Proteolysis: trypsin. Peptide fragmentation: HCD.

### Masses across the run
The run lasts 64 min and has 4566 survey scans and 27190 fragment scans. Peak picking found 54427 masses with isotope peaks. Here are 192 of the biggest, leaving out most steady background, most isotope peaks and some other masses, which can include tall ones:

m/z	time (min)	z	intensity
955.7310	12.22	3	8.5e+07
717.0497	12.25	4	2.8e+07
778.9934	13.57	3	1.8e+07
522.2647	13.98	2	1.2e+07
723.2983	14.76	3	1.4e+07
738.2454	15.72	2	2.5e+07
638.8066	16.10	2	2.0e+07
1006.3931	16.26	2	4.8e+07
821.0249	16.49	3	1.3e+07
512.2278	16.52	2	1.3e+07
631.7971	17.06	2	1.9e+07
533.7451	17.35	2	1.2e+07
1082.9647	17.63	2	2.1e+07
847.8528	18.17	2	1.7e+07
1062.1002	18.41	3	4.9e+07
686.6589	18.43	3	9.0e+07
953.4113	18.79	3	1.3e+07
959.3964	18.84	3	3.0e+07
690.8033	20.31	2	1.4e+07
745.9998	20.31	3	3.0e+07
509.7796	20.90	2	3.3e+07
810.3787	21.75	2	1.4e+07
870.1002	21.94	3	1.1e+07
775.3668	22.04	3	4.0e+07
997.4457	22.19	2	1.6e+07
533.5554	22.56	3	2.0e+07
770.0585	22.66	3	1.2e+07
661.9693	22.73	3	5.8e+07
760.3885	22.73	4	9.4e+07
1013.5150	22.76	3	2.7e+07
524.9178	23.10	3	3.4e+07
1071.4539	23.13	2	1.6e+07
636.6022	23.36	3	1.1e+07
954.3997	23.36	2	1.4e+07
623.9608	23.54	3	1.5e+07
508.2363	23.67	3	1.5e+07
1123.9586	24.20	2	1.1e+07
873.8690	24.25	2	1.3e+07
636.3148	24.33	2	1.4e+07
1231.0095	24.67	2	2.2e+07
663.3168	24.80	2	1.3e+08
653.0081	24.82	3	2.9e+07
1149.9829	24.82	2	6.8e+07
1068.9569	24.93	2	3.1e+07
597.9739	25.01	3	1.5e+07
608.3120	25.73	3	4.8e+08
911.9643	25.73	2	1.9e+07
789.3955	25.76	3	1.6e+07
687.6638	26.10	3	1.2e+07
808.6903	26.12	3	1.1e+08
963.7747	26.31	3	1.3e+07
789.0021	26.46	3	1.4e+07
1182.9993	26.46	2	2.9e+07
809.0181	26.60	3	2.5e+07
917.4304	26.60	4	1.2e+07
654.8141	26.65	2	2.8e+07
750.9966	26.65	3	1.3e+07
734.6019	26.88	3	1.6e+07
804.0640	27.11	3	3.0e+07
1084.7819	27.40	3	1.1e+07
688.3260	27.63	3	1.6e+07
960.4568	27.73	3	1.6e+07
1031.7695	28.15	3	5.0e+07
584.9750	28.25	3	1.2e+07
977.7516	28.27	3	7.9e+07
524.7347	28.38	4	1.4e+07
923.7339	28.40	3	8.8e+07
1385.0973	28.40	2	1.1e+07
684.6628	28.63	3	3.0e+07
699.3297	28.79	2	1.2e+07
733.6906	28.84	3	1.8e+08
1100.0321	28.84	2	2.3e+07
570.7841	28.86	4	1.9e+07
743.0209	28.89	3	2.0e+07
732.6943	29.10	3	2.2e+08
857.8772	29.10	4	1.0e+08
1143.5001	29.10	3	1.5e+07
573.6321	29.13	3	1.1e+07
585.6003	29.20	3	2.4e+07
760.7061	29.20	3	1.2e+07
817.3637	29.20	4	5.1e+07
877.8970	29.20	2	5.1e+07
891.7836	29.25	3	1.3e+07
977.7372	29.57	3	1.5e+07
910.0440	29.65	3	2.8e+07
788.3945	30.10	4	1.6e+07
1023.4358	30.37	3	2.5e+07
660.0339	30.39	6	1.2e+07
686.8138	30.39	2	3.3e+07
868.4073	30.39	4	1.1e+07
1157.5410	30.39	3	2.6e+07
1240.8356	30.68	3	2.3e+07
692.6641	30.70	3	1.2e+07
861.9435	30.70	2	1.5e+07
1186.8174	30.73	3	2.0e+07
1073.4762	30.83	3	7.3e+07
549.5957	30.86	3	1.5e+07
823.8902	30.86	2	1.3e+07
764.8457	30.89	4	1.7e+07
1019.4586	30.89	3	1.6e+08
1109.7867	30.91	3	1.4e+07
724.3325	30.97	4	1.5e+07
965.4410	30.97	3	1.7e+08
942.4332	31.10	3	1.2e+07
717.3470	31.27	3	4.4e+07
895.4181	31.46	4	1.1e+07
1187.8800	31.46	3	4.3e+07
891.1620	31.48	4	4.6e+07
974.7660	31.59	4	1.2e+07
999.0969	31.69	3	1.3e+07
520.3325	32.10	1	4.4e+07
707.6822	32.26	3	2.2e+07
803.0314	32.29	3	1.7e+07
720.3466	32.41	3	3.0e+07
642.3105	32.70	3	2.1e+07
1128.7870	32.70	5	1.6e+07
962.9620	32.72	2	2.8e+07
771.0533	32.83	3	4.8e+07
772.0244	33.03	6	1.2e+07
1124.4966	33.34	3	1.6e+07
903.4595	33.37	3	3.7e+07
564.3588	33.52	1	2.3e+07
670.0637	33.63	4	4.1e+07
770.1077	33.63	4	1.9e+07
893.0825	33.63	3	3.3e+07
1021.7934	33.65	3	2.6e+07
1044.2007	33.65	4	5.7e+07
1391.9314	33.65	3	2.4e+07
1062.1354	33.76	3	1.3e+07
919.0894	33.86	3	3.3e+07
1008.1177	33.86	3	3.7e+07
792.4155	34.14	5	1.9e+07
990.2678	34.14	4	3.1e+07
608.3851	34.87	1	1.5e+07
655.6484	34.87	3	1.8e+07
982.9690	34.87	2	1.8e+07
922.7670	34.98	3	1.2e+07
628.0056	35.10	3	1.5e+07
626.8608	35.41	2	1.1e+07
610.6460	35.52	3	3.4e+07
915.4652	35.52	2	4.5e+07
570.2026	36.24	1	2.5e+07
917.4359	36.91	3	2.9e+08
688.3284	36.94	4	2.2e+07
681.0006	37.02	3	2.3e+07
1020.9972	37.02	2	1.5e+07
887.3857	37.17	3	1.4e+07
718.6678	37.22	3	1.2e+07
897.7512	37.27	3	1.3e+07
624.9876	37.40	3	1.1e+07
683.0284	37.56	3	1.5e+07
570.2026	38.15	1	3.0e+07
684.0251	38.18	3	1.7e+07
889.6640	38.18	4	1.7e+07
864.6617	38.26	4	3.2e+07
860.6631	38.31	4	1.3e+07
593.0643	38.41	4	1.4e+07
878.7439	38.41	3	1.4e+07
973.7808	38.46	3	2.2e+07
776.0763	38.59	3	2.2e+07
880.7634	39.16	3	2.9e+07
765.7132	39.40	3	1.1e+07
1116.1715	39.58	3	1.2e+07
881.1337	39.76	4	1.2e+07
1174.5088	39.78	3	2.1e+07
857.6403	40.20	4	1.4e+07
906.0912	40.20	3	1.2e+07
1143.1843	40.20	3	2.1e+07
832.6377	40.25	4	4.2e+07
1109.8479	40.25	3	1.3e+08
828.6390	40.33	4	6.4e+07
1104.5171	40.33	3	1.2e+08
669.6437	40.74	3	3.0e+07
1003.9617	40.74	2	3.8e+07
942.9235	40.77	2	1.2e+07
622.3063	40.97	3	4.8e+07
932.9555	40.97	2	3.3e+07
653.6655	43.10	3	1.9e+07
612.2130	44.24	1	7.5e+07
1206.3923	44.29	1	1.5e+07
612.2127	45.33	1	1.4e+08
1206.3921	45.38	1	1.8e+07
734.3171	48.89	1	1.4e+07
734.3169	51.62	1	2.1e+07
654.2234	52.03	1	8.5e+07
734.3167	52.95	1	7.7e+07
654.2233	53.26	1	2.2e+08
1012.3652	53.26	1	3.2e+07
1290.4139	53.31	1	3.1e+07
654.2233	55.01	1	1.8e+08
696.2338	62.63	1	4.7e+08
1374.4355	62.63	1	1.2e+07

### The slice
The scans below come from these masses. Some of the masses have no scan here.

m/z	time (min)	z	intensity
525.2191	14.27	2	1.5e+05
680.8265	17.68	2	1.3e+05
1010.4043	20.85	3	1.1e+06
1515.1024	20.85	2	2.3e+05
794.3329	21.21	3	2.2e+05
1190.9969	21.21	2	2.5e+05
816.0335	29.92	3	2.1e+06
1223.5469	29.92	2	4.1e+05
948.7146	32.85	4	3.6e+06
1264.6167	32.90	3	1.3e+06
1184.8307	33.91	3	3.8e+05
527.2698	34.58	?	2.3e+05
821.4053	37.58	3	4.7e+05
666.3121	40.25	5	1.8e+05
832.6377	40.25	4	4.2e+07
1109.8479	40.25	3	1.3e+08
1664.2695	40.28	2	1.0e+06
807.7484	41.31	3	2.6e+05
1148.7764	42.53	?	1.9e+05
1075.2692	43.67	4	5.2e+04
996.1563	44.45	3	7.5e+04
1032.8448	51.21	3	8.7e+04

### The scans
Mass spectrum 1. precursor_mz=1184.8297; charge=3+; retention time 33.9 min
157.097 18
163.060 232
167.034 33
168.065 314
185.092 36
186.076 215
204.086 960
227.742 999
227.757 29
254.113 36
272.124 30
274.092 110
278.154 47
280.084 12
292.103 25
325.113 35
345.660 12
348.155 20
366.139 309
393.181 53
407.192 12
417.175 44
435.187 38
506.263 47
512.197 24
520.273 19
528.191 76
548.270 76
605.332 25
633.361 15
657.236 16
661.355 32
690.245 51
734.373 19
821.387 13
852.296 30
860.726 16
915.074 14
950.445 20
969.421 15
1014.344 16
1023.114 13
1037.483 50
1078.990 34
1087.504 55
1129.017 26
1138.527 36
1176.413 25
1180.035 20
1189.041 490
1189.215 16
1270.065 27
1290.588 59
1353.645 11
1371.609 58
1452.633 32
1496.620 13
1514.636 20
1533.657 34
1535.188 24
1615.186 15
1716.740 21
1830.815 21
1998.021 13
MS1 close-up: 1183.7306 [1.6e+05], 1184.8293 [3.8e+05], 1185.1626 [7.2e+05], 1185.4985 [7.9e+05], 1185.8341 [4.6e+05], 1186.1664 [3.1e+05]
Peaks accounted for:
ion	m/z
HexNAc	204.09
Y1^2+	1189.04
HexNAc-2H2O	168.07
HexHexNAc	366.14
HexNAc-H2O	186.08
Hex2HexNAc	528.19
b_5	548.27
Y2^2+	1290.59
Y3^2+	1371.61
Y0^2+	1087.50
y_3	393.18
y_9	1037.48
y_2	278.15
y_4	506.26
b_4-H2O	417.18
b_4	435.19
b_2	185.09
b_3-H2O	254.11
y_10	1138.53
Y5^2+	1533.66
b_6	661.36
Y4^2+	1452.63
b_3	272.12
y_5	605.33
internal PSY	348.16
y_8	950.45
y_6	734.37
a_5	520.27
a_2	157.10
Y2^3+	860.73
a_6	633.36
y_13-NH3	1496.62
b_7	821.39
a_4	407.19
Top candidate: SPSYIIC(cam)NTTSSEEVLDMK plus an N-glycan near 1378 Da; its composition is open, probability 90%

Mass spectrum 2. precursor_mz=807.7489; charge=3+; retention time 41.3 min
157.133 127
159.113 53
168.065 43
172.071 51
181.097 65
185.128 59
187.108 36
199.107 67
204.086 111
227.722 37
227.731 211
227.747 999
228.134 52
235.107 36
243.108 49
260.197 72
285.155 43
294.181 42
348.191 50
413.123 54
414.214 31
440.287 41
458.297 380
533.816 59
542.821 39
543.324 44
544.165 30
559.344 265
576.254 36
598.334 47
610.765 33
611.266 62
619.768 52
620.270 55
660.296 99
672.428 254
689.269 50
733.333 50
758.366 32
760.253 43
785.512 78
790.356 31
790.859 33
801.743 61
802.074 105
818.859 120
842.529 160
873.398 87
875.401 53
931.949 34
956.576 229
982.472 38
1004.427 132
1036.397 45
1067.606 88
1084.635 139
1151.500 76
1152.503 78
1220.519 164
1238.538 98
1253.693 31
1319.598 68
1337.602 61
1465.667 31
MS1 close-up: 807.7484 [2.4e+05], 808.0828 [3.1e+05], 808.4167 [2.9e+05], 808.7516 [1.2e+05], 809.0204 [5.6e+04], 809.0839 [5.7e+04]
Peaks accounted for:
ion	m/z
y_4	458.30
y_5	559.34
y_6	672.43
y_9	956.58
b_10-H2O	1220.52
y_8	842.53
y_10	1084.64
b_8	1004.43
a_2	157.13
b_14^2+	818.86
precursor-NH3^3+	802.07
b_11-H2O^2+	660.30
b_10	1238.54
y_10-NH3	1067.61
b_7	873.40
y_7	785.51
b_9 isotope	1152.50
b_9	1151.50
y_2	260.20
b_11-H2O	1319.60
internal TP	199.11
internal TP-H2O	181.10
b_11	1337.60
precursor-H2O^3+	801.74
y_10-H2O^2+	533.82
b_2	185.13
b_10^2+ isotope	620.27
internal HC(cam)D	413.12
internal SV-CO	159.11
b_15^2+	875.40
b_10^2+	619.77
internal VQ	228.13
internal NG	172.07
b_3	348.19
b_12^2+	733.33
internal QN	243.11
b_5	598.33
y_10^2+ isotope	543.32
internal NGL	285.16
y_4-H2O	440.29
y_10^2+	542.82
b_17^2+	982.47
internal FS	235.11
internal SV	187.11
b_9^2+	576.25
b_16^2+	931.95
b_10-H2O^2+	610.77
b_13^2+ isotope	790.86
b_6	758.37
internal YIH	414.21
b_12	1465.67
b_13^2+	790.36
internal HC(cam)DM	544.17
Top candidate: AIYIHC(cam)DMFSVQNGLLTPTLK, probability 99%

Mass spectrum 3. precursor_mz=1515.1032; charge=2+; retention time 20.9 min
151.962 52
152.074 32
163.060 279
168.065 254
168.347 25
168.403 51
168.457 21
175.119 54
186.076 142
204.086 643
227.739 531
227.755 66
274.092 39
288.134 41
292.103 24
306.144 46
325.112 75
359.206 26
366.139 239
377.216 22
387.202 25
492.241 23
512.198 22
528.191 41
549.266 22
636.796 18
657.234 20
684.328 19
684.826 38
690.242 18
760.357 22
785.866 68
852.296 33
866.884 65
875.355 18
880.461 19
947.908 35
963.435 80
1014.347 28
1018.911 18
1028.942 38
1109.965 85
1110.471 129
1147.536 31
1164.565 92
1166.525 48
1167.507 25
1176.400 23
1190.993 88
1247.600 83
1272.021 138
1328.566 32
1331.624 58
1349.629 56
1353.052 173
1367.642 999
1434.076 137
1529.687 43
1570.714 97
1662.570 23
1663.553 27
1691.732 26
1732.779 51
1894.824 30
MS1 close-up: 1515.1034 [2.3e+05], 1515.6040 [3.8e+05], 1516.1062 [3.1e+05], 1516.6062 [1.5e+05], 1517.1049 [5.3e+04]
Peaks accounted for:
ion	m/z
Y1	1367.64
HexNAc	204.09
HexNAc-2H2O	168.07
HexHexNAc	366.14
HexNAc-H2O	186.08
Y2	1570.71
Y0	1164.57
Y2^2+	785.87
Y3^2+	866.88
y_1	175.12
Y3	1732.78
b_3	306.14
Hex2HexNAc	528.19
b_3-H2O	288.13
Y5^2+	1028.94
Y4^2+	947.91
Y4	1894.82
b_4-H2O	387.20
y_4	492.24
b_8	760.36
y_5	549.27
Y1^2+	684.33
Top candidate: FGTVPNGSTER plus an N-glycan near 1865 Da; its composition is open, probability 90%

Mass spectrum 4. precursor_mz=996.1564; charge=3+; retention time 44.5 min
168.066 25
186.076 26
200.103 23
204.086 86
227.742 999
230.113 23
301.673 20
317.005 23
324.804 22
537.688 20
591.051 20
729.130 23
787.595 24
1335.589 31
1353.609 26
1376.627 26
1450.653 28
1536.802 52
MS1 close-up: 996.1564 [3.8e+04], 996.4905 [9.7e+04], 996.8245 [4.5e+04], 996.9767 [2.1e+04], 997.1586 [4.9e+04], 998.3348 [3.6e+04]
Peaks accounted for:
ion	m/z
b_15	1536.80
y_13-H2O	1335.59
y_14	1450.65
y_13	1353.61
y_2	230.11
Top candidate: LQGLLQDLGEAAAQQPPPTSPGWDTGQNP, probability 60%

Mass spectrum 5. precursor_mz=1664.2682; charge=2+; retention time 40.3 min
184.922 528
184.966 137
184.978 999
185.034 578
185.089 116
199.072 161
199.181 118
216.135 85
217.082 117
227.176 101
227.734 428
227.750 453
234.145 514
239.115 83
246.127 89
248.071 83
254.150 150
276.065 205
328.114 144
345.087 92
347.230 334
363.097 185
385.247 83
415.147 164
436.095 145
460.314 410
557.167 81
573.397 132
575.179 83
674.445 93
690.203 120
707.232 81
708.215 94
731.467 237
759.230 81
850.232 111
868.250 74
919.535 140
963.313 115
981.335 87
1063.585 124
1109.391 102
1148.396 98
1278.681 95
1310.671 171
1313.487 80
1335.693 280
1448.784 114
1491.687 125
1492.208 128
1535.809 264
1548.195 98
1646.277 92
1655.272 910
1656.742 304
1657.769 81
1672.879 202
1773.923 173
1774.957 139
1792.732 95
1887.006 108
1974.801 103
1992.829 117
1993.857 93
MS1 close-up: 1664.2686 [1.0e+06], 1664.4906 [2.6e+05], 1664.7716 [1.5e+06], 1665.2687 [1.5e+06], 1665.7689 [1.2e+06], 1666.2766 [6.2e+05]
Peaks accounted for:
ion	m/z
precursor-H2O^2+	1655.27
y_2	234.15
y_4	460.31
y_3	347.23
y_15	1335.69
y_17	1535.81
y_7	731.47
internal C(cam)D	276.07
y_18	1672.88
internal SC(cam)D	363.10
y_19	1773.92
y_26^2+	1310.67
b_4-H2O	415.15
b_2-H2O	199.07
internal C(cam)DC(cam)	436.10
b_3-H2O	328.11
y_9	919.54
y_5	573.40
y_11	1063.59
b_6-H2O	690.20
internal LL-CO	199.18
b_2	217.08
b_17	1992.83
b_8-H2O	963.31
y_16	1448.78
b_7-H2O	850.23
y_20	1887.01
b_9	1109.39
internal LL	227.18
b_10-H2O	1148.40
b_15	1792.73
y_14	1278.68
b_6	708.22
y_6	674.45
internal SC(cam)D-H2O	345.09
b_8	981.34
y_2-H2O	216.14
internal GTLL	385.25
internal TH	239.12
b_5-H2O	575.18
internal SC(cam)	248.07
b_11	1313.49
b_7	868.25
Top candidate: ESESC(cam)DC(cam)LQGFQLTHSLGGGTGSGMGTLLISK, probability 99%

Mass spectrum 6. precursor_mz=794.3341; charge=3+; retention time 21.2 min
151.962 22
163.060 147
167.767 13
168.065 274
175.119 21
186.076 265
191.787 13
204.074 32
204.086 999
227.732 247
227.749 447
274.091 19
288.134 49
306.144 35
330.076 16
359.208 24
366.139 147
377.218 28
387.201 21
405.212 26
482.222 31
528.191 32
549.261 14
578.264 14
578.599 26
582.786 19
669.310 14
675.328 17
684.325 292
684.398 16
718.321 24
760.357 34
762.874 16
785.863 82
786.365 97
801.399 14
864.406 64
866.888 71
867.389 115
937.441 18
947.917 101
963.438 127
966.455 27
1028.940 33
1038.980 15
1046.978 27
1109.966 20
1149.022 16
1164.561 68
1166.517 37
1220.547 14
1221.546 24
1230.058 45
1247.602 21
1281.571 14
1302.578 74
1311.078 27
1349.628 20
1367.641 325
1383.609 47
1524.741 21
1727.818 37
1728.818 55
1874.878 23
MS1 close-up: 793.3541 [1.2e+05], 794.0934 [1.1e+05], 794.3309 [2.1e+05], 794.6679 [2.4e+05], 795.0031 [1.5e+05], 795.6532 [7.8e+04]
Peaks accounted for:
ion	m/z
HexNAc	204.09
Y1	1367.64
Y1^2+	684.33
HexNAc-2H2O	168.07
HexNAc-H2O	186.08
HexHexNAc	366.14
Y3^2+ isotope	867.39
Y4^2+	947.92
Y2^2+ isotope	786.37
Y2^2+	785.86
Y3^2+	866.89
Y0	1164.56
b_3-H2O	288.13
b_3	306.14
b_8	760.36
Y5^2+	1028.94
Hex2HexNAc	528.19
a_4	377.22
b_4	405.21
Y3^3+ isotope	578.60
b_4-H2O	387.20
y_1	175.12
Y0^2+	582.79
y_5	549.26
Y3^3+	578.26
Top candidate: FGTVPN(HexNAc2Hex5)GSTER, probability 90%

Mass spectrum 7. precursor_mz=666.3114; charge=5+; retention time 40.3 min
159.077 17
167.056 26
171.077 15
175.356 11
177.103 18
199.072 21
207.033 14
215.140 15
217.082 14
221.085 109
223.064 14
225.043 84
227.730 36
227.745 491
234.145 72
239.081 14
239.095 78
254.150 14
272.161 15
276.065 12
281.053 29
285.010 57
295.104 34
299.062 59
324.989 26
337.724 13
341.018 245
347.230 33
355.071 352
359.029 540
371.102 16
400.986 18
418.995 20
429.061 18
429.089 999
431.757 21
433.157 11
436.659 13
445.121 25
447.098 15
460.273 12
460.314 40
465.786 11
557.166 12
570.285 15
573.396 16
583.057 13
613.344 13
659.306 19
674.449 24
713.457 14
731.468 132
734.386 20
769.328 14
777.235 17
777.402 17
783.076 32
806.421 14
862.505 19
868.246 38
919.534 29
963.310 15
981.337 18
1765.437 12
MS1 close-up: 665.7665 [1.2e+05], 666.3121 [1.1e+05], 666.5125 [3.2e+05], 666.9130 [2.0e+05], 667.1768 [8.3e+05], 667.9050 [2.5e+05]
Same neutral mass as scan 5, at another charge and at about the same time. Recurring here: scan 5's b_8, y_2, y_3, y_4, y_5, y_6, y_7 and y_9.
Peaks accounted for:
ion	m/z
y_7	731.47
y_2	234.15
y_4	460.31
b_7	868.25
y_3	347.23
y_24^3+	783.08
y_9	919.53
y_6	674.45
b_2-H2O	199.07
y_8^2+	431.76
y_8	862.51
b_8	981.34
y_5	573.40
b_8-H2O	963.31
b_2	217.08
y_7-H2O	713.46
y_6^2+	337.72
y_9^2+	460.27
b_4	433.16
Top candidate: ESESC(cam)DC(cam)LQGFQLTHSLGGGTGSGMGTLLISK, probability 90%

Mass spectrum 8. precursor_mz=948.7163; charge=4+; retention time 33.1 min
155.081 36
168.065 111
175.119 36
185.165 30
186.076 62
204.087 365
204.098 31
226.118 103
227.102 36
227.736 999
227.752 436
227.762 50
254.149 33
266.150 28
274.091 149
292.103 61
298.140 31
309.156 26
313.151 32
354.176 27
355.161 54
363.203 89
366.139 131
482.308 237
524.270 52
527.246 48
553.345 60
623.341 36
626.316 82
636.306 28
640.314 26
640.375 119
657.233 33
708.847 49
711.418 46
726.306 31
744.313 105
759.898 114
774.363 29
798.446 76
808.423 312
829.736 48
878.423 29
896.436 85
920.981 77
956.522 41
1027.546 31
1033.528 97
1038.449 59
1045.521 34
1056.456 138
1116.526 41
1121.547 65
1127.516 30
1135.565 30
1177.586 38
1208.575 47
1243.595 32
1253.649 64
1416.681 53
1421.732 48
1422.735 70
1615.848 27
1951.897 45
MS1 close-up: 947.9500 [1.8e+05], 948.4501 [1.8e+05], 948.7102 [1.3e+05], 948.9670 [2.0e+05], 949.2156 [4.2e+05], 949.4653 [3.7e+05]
Peaks accounted for:
ion	m/z
y_17^2+	808.42
y_4	482.31
b_12	1056.46
y_6	640.38
y_16^2+	759.90
b_9	744.31
internal GAP	226.12
internal PPPA	363.20
y_19^2+	920.98
y_8	798.45
y_15 isotope	1422.74
y_13	1253.65
y_5	553.35
b_12-H2O	1038.45
internal EGAP	355.16
internal PPTVE	524.27
y_15	1421.73
y_7	711.42
b_21	1951.90
y_10	956.52
y_1	175.12
y_6-NH3	623.34
internal PSQ	313.15
y_11	1027.55
b_9-H2O	726.31
internal APE	298.14
internal PPA	266.15
y_17	1615.85
Top candidate: AETGAGEGAPSQPPTVEVASDPQPPPAPEASASASAPPLR, probability 90%

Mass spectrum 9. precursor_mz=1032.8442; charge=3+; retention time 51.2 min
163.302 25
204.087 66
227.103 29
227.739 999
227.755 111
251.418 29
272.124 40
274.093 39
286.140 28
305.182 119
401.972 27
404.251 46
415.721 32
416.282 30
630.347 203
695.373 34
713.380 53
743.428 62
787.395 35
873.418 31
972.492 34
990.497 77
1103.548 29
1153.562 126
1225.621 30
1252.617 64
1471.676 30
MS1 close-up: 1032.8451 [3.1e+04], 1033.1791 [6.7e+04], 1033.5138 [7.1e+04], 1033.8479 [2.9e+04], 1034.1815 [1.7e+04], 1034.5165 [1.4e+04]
Peaks accounted for:
ion	m/z
y_6	630.35
y_10	1153.56
y_3	305.18
y_9	990.50
y_11	1252.62
y_7	743.43
b_8	713.38
y_4	404.25
internal GDV	272.12
y_9-H2O	972.49
b_8-H2O	695.37
b_3	286.14
Top candidate: DGIGTVGISNFAQEALGDVVYC(cam)SLPEVGTK, probability 90%

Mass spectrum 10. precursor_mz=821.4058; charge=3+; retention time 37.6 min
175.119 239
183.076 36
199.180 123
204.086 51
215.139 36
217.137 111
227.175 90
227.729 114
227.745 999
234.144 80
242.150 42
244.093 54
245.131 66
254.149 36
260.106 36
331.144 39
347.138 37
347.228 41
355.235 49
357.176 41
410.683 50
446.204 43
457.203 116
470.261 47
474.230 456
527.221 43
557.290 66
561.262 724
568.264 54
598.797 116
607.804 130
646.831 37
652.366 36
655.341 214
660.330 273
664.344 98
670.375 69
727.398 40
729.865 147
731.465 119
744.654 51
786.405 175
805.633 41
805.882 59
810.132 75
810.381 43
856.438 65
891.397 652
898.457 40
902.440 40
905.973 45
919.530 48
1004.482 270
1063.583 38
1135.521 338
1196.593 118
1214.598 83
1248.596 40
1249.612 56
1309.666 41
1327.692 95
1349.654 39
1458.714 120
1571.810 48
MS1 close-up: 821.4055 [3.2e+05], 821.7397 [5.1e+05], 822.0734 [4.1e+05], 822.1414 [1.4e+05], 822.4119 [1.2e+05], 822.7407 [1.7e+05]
Peaks accounted for:
ion	m/z
y_5	561.26
y_8	891.40
y_4	474.23
y_10	1135.52
y_6	660.33
y_9	1004.48
y_1	175.12
a_2	199.18
b_14	1458.71
b_12-H2O	1196.59
y_4-NH3	457.20
internal IM-CO	217.14
b_13	1327.69
b_2	227.18
b_12	1214.60
b_6	670.38
b_5	557.29
internal IM	245.13
internal QD	244.09
y_10^2+	568.26
y_7^2+	410.68
b_3	355.24
b_15	1571.81
b_4	470.26
y_8^2+	446.20
internal LQ	242.15
b_13-H2O	1309.67
internal LQD	357.18
b_7	727.40
y_11	1248.60
b_9	898.46
internal AC(cam)V	331.14
y_12	1349.65
internal C(cam)VS	347.14
b_6-H2O	652.37
internal C(cam)V	260.11
internal TI	215.14
Top candidate: LLQDSLGGNSQTIMIAC(cam)VSPSDR, probability 99%

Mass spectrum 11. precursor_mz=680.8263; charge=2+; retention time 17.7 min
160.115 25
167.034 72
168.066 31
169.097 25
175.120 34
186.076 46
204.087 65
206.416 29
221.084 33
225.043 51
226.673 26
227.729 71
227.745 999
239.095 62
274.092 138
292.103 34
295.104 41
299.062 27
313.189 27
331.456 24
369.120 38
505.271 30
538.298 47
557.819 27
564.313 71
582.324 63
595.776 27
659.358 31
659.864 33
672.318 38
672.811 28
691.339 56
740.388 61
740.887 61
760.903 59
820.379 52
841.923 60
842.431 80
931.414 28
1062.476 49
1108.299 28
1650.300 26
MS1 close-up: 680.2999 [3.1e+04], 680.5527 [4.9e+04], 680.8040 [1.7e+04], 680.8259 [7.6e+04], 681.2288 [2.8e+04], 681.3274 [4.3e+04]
Peaks accounted for:
ion	m/z
y_7	691.34
y_8	820.38
y_10	1062.48
precursor-NH3^2+	672.32
y_1	175.12
y_5	505.27
y_9-NH3	931.41
y_11^2+	595.78
Top candidate: GIQNQEGETTGAR, probability 90%

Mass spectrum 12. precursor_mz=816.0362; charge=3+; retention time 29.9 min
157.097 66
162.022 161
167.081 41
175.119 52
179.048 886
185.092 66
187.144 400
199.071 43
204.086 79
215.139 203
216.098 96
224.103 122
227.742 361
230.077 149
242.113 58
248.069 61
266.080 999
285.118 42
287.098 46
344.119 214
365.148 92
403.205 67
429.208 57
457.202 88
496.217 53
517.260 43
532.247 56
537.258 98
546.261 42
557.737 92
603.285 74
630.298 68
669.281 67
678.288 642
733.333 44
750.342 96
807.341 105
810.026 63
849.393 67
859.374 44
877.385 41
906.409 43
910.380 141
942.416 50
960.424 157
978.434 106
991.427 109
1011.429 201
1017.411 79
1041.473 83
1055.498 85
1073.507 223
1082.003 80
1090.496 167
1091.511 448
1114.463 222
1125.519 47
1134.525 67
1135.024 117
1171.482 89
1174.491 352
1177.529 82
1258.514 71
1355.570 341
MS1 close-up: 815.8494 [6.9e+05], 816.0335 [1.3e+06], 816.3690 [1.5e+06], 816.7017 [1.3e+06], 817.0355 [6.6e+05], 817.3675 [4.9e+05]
Peaks accounted for:
ion	m/z
y_2	266.08
y_1	179.05
y_13^2+	678.29
b_11	1091.51
a_2	187.14
y_13	1355.57
b_11-H2O	1073.51
y_10	1114.46
b_2	215.14
b_10-H2O	960.42
internal PSG-H2O	224.10
b_23^2+ isotope	1135.02
b_10	978.43
internal SQ	216.10
y_10^2+	557.74
y_3	365.15
y_11	1171.48
b_21^2+	1041.47
b_22-H2O^2+	1082.00
y_9	1017.41
y_12	1258.51
a_9	849.39
y_13-H2O^2+	669.28
b_23^2+	1134.53
internal PS-CO	157.10
internal PS	185.09
precursor-H2O^3+	810.03
y_2-H2O	248.07
internal PSG	242.11
b_23-H2O^2+	1125.52
b_9-H2O	859.37
b_7	733.33
b_5	517.26
internal PS-H2O	167.08
b_9	877.39
Top candidate: TLSQSSESGTLPSGPPGHTMEVSC(cam), probability 99%

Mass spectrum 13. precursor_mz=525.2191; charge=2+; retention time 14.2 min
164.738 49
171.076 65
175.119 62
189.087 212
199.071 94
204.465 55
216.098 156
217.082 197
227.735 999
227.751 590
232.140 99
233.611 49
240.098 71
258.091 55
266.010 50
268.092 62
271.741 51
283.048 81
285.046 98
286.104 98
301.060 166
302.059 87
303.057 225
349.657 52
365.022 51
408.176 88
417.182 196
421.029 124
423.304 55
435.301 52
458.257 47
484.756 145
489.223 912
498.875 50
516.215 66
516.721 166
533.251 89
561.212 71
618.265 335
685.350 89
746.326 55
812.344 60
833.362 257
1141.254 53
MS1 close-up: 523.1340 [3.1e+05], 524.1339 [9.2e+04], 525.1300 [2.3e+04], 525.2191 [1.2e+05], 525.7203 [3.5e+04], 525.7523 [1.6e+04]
Peaks accounted for:
ion	m/z
y_4	489.22
y_5	618.27
y_7	833.36
a_2	189.09
b_2	217.08
y_7^2+	417.18
internal SQ	216.10
y_2	232.14
b_3-H2O	286.10
b_2-H2O	199.07
y_7-H2O^2+	408.18
b_5	561.21
precursor-H2O^2+	516.22
y_1	175.12
y_6	746.33
internal PC(cam)	258.09
Top candidate: DTSQEPC(cam)GR, probability 99%

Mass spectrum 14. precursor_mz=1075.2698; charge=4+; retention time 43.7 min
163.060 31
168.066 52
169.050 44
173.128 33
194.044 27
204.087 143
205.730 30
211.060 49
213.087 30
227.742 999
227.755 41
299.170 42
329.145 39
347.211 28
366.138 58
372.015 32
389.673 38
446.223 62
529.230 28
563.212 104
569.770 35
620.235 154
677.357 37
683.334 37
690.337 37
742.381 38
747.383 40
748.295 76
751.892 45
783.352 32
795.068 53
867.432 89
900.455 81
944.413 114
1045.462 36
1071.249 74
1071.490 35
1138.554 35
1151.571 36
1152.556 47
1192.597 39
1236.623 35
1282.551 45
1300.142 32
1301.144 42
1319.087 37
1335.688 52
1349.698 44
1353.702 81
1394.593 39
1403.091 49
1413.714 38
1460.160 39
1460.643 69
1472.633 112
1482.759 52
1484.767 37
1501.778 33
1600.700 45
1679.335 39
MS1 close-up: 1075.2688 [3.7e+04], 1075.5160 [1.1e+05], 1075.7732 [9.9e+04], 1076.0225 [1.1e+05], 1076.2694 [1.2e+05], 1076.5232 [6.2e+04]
Peaks accounted for:
ion	m/z
y_6	620.24
y_9	944.41
y_14	1472.63
y_5	563.21
b_12	1353.70
y_7	748.30
b_13-H2O	1482.76
b_12-H2O	1335.69
y_15	1600.70
b_25^2+	1349.70
internal VQA	299.17
internal PSGS	329.15
b_26^2+	1413.71
b_12^2+	677.36
y_10	1045.46
b_11-H2O	1236.62
b_24^2+	1300.14
Top candidate: EPLELTTAHYVVFPSGSLEETVQAVQPDSQTPVQGPGC(cam)TE, probability 60%

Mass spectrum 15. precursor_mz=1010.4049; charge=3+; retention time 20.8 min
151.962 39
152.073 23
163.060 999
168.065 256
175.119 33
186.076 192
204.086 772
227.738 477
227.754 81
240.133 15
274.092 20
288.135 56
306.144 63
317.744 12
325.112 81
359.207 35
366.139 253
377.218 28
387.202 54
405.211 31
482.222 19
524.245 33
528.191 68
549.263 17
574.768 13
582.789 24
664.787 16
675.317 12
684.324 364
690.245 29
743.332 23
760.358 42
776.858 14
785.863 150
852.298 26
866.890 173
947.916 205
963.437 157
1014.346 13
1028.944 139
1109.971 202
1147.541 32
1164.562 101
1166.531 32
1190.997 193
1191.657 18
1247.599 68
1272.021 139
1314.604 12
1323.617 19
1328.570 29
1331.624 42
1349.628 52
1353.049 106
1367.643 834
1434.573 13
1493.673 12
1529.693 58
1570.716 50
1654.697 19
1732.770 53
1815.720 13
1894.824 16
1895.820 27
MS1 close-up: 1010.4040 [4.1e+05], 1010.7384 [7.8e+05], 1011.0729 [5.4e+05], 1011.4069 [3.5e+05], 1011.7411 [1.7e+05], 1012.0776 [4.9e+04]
Peaks accounted for:
ion	m/z
Y1	1367.64
HexNAc	204.09
Y1^2+	684.32
HexNAc-2H2O	168.07
HexHexNAc	366.14
Y4^2+	947.92
HexNAc-H2O	186.08
Y3^2+	866.89
Y2^2+	785.86
Y5^2+	1028.94
Y0	1164.56
Hex2HexNAc	528.19
b_3	306.14
b_3-H2O	288.14
b_4-H2O	387.20
Y3	1732.77
Y2	1570.72
b_8	760.36
Y2^3+	524.25
y_1	175.12
b_4	405.21
a_4	377.22
Y4 isotope	1895.82
Y0^2+	582.79
b_8-NH3	743.33
y_5	549.26
Y4	1894.82
Top candidate: FGTVPN(HexNAc2Hex9)GSTER, probability 90%

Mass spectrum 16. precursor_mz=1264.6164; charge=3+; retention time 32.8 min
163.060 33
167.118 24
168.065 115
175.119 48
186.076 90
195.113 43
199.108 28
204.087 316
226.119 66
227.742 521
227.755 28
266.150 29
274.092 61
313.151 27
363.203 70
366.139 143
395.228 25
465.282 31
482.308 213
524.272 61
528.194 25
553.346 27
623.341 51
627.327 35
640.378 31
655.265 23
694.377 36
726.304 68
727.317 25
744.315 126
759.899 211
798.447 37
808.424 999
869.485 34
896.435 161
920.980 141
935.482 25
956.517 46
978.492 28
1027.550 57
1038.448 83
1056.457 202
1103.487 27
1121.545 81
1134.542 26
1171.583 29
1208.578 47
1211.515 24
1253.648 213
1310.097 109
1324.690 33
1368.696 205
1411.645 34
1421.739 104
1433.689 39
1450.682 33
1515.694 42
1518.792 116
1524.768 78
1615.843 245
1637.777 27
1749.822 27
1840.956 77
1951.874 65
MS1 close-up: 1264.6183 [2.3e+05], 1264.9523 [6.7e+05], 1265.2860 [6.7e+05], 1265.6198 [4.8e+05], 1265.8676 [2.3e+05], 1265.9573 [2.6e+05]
The same neutral mass as scan 8, at another charge and at about the same time. The peaks in common include scan 8's y_10, y_11, y_13, y_15, y_16^2+, y_17, y_17^2+ and y_19^2+.
Peaks accounted for:
ion	m/z
y_17^2+	808.42
y_17	1615.84
y_4	482.31
y_13	1253.65
y_16^2+	759.90
y_28^2+	1368.70
b_12	1056.46
y_19^2+	920.98
b_9	744.32
y_16	1518.79
y_15	1421.74
b_12-H2O	1038.45
y_31^2+	1524.77
y_19	1840.96
internal PPPA	363.20
b_9-H2O	726.30
internal QP	226.12
b_21	1951.87
internal PPTVE	524.27
y_11	1027.55
internal PPTVEV	623.34
y_1	175.12
y_10	956.52
internal PP	195.11
y_8	798.45
y_13^2+	627.33
y_9	869.49
y_14	1324.69
b_16	1450.68
y_6	640.38
y_4-NH3	465.28
internal PPA	266.15
y_24^2+	1171.58
internal PT	199.11
y_20^2+	978.49
internal PSQ	313.15
b_19	1749.82
y_5	553.35
internal PPTV	395.23
internal PP-CO	167.12
b_8-H2O	655.27
Top candidate: AETGAGEGAPSQPPTVEVASDPQPPPAPEASASASAPPLR, probability 90%

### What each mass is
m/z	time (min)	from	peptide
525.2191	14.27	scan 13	DTSQEPC(cam)GR
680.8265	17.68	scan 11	GIQNQEGETTGAR
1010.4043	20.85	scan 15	FGTVPN(HexNAc2Hex9)GSTER
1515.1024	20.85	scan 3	FGTVPNGSTER with an N-glycan of about 1865 Da, composition not settled
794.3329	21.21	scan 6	FGTVPN(HexNAc2Hex5)GSTER
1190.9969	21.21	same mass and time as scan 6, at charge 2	FGTVPN(HexNAc2Hex5)GSTER
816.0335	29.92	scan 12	TLSQSSESGTLPSGPPGHTMEVSC(cam)
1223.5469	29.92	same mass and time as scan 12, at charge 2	TLSQSSESGTLPSGPPGHTMEVSC(cam)
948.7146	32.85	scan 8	AETGAGEGAPSQPPTVEVASDPQPPPAPEASASASAPPLR
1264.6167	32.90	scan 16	AETGAGEGAPSQPPTVEVASDPQPPPAPEASASASAPPLR
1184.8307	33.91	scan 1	SPSYIIC(cam)NTTSSEEVLDMK plus an N-glycan near 1378 Da; its composition is open
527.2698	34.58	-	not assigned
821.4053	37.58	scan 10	LLQDSLGGNSQTIMIAC(cam)VSPSDR
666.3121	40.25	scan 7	ESESC(cam)DC(cam)LQGFQLTHSLGGGTGSGMGTLLISK
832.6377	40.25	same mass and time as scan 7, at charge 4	ESESC(cam)DC(cam)LQGFQLTHSLGGGTGSGMGTLLISK
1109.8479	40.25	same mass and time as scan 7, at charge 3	ESESC(cam)DC(cam)LQGFQLTHSLGGGTGSGMGTLLISK
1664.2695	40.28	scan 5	ESESC(cam)DC(cam)LQGFQLTHSLGGGTGSGMGTLLISK
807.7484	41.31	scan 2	AIYIHC(cam)DMFSVQNGLLTPTLK
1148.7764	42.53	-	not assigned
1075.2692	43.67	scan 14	EPLELTTAHYVVFPSGSLEETVQAVQPDSQTPVQGPGC(cam)TE (uncertain)
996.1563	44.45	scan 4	LQGLLQDLGEAAAQQPPPTSPGWDTGQNP (uncertain)
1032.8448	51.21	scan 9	DGIGTVGISNFAQEALGDVVYC(cam)SLPEVGTK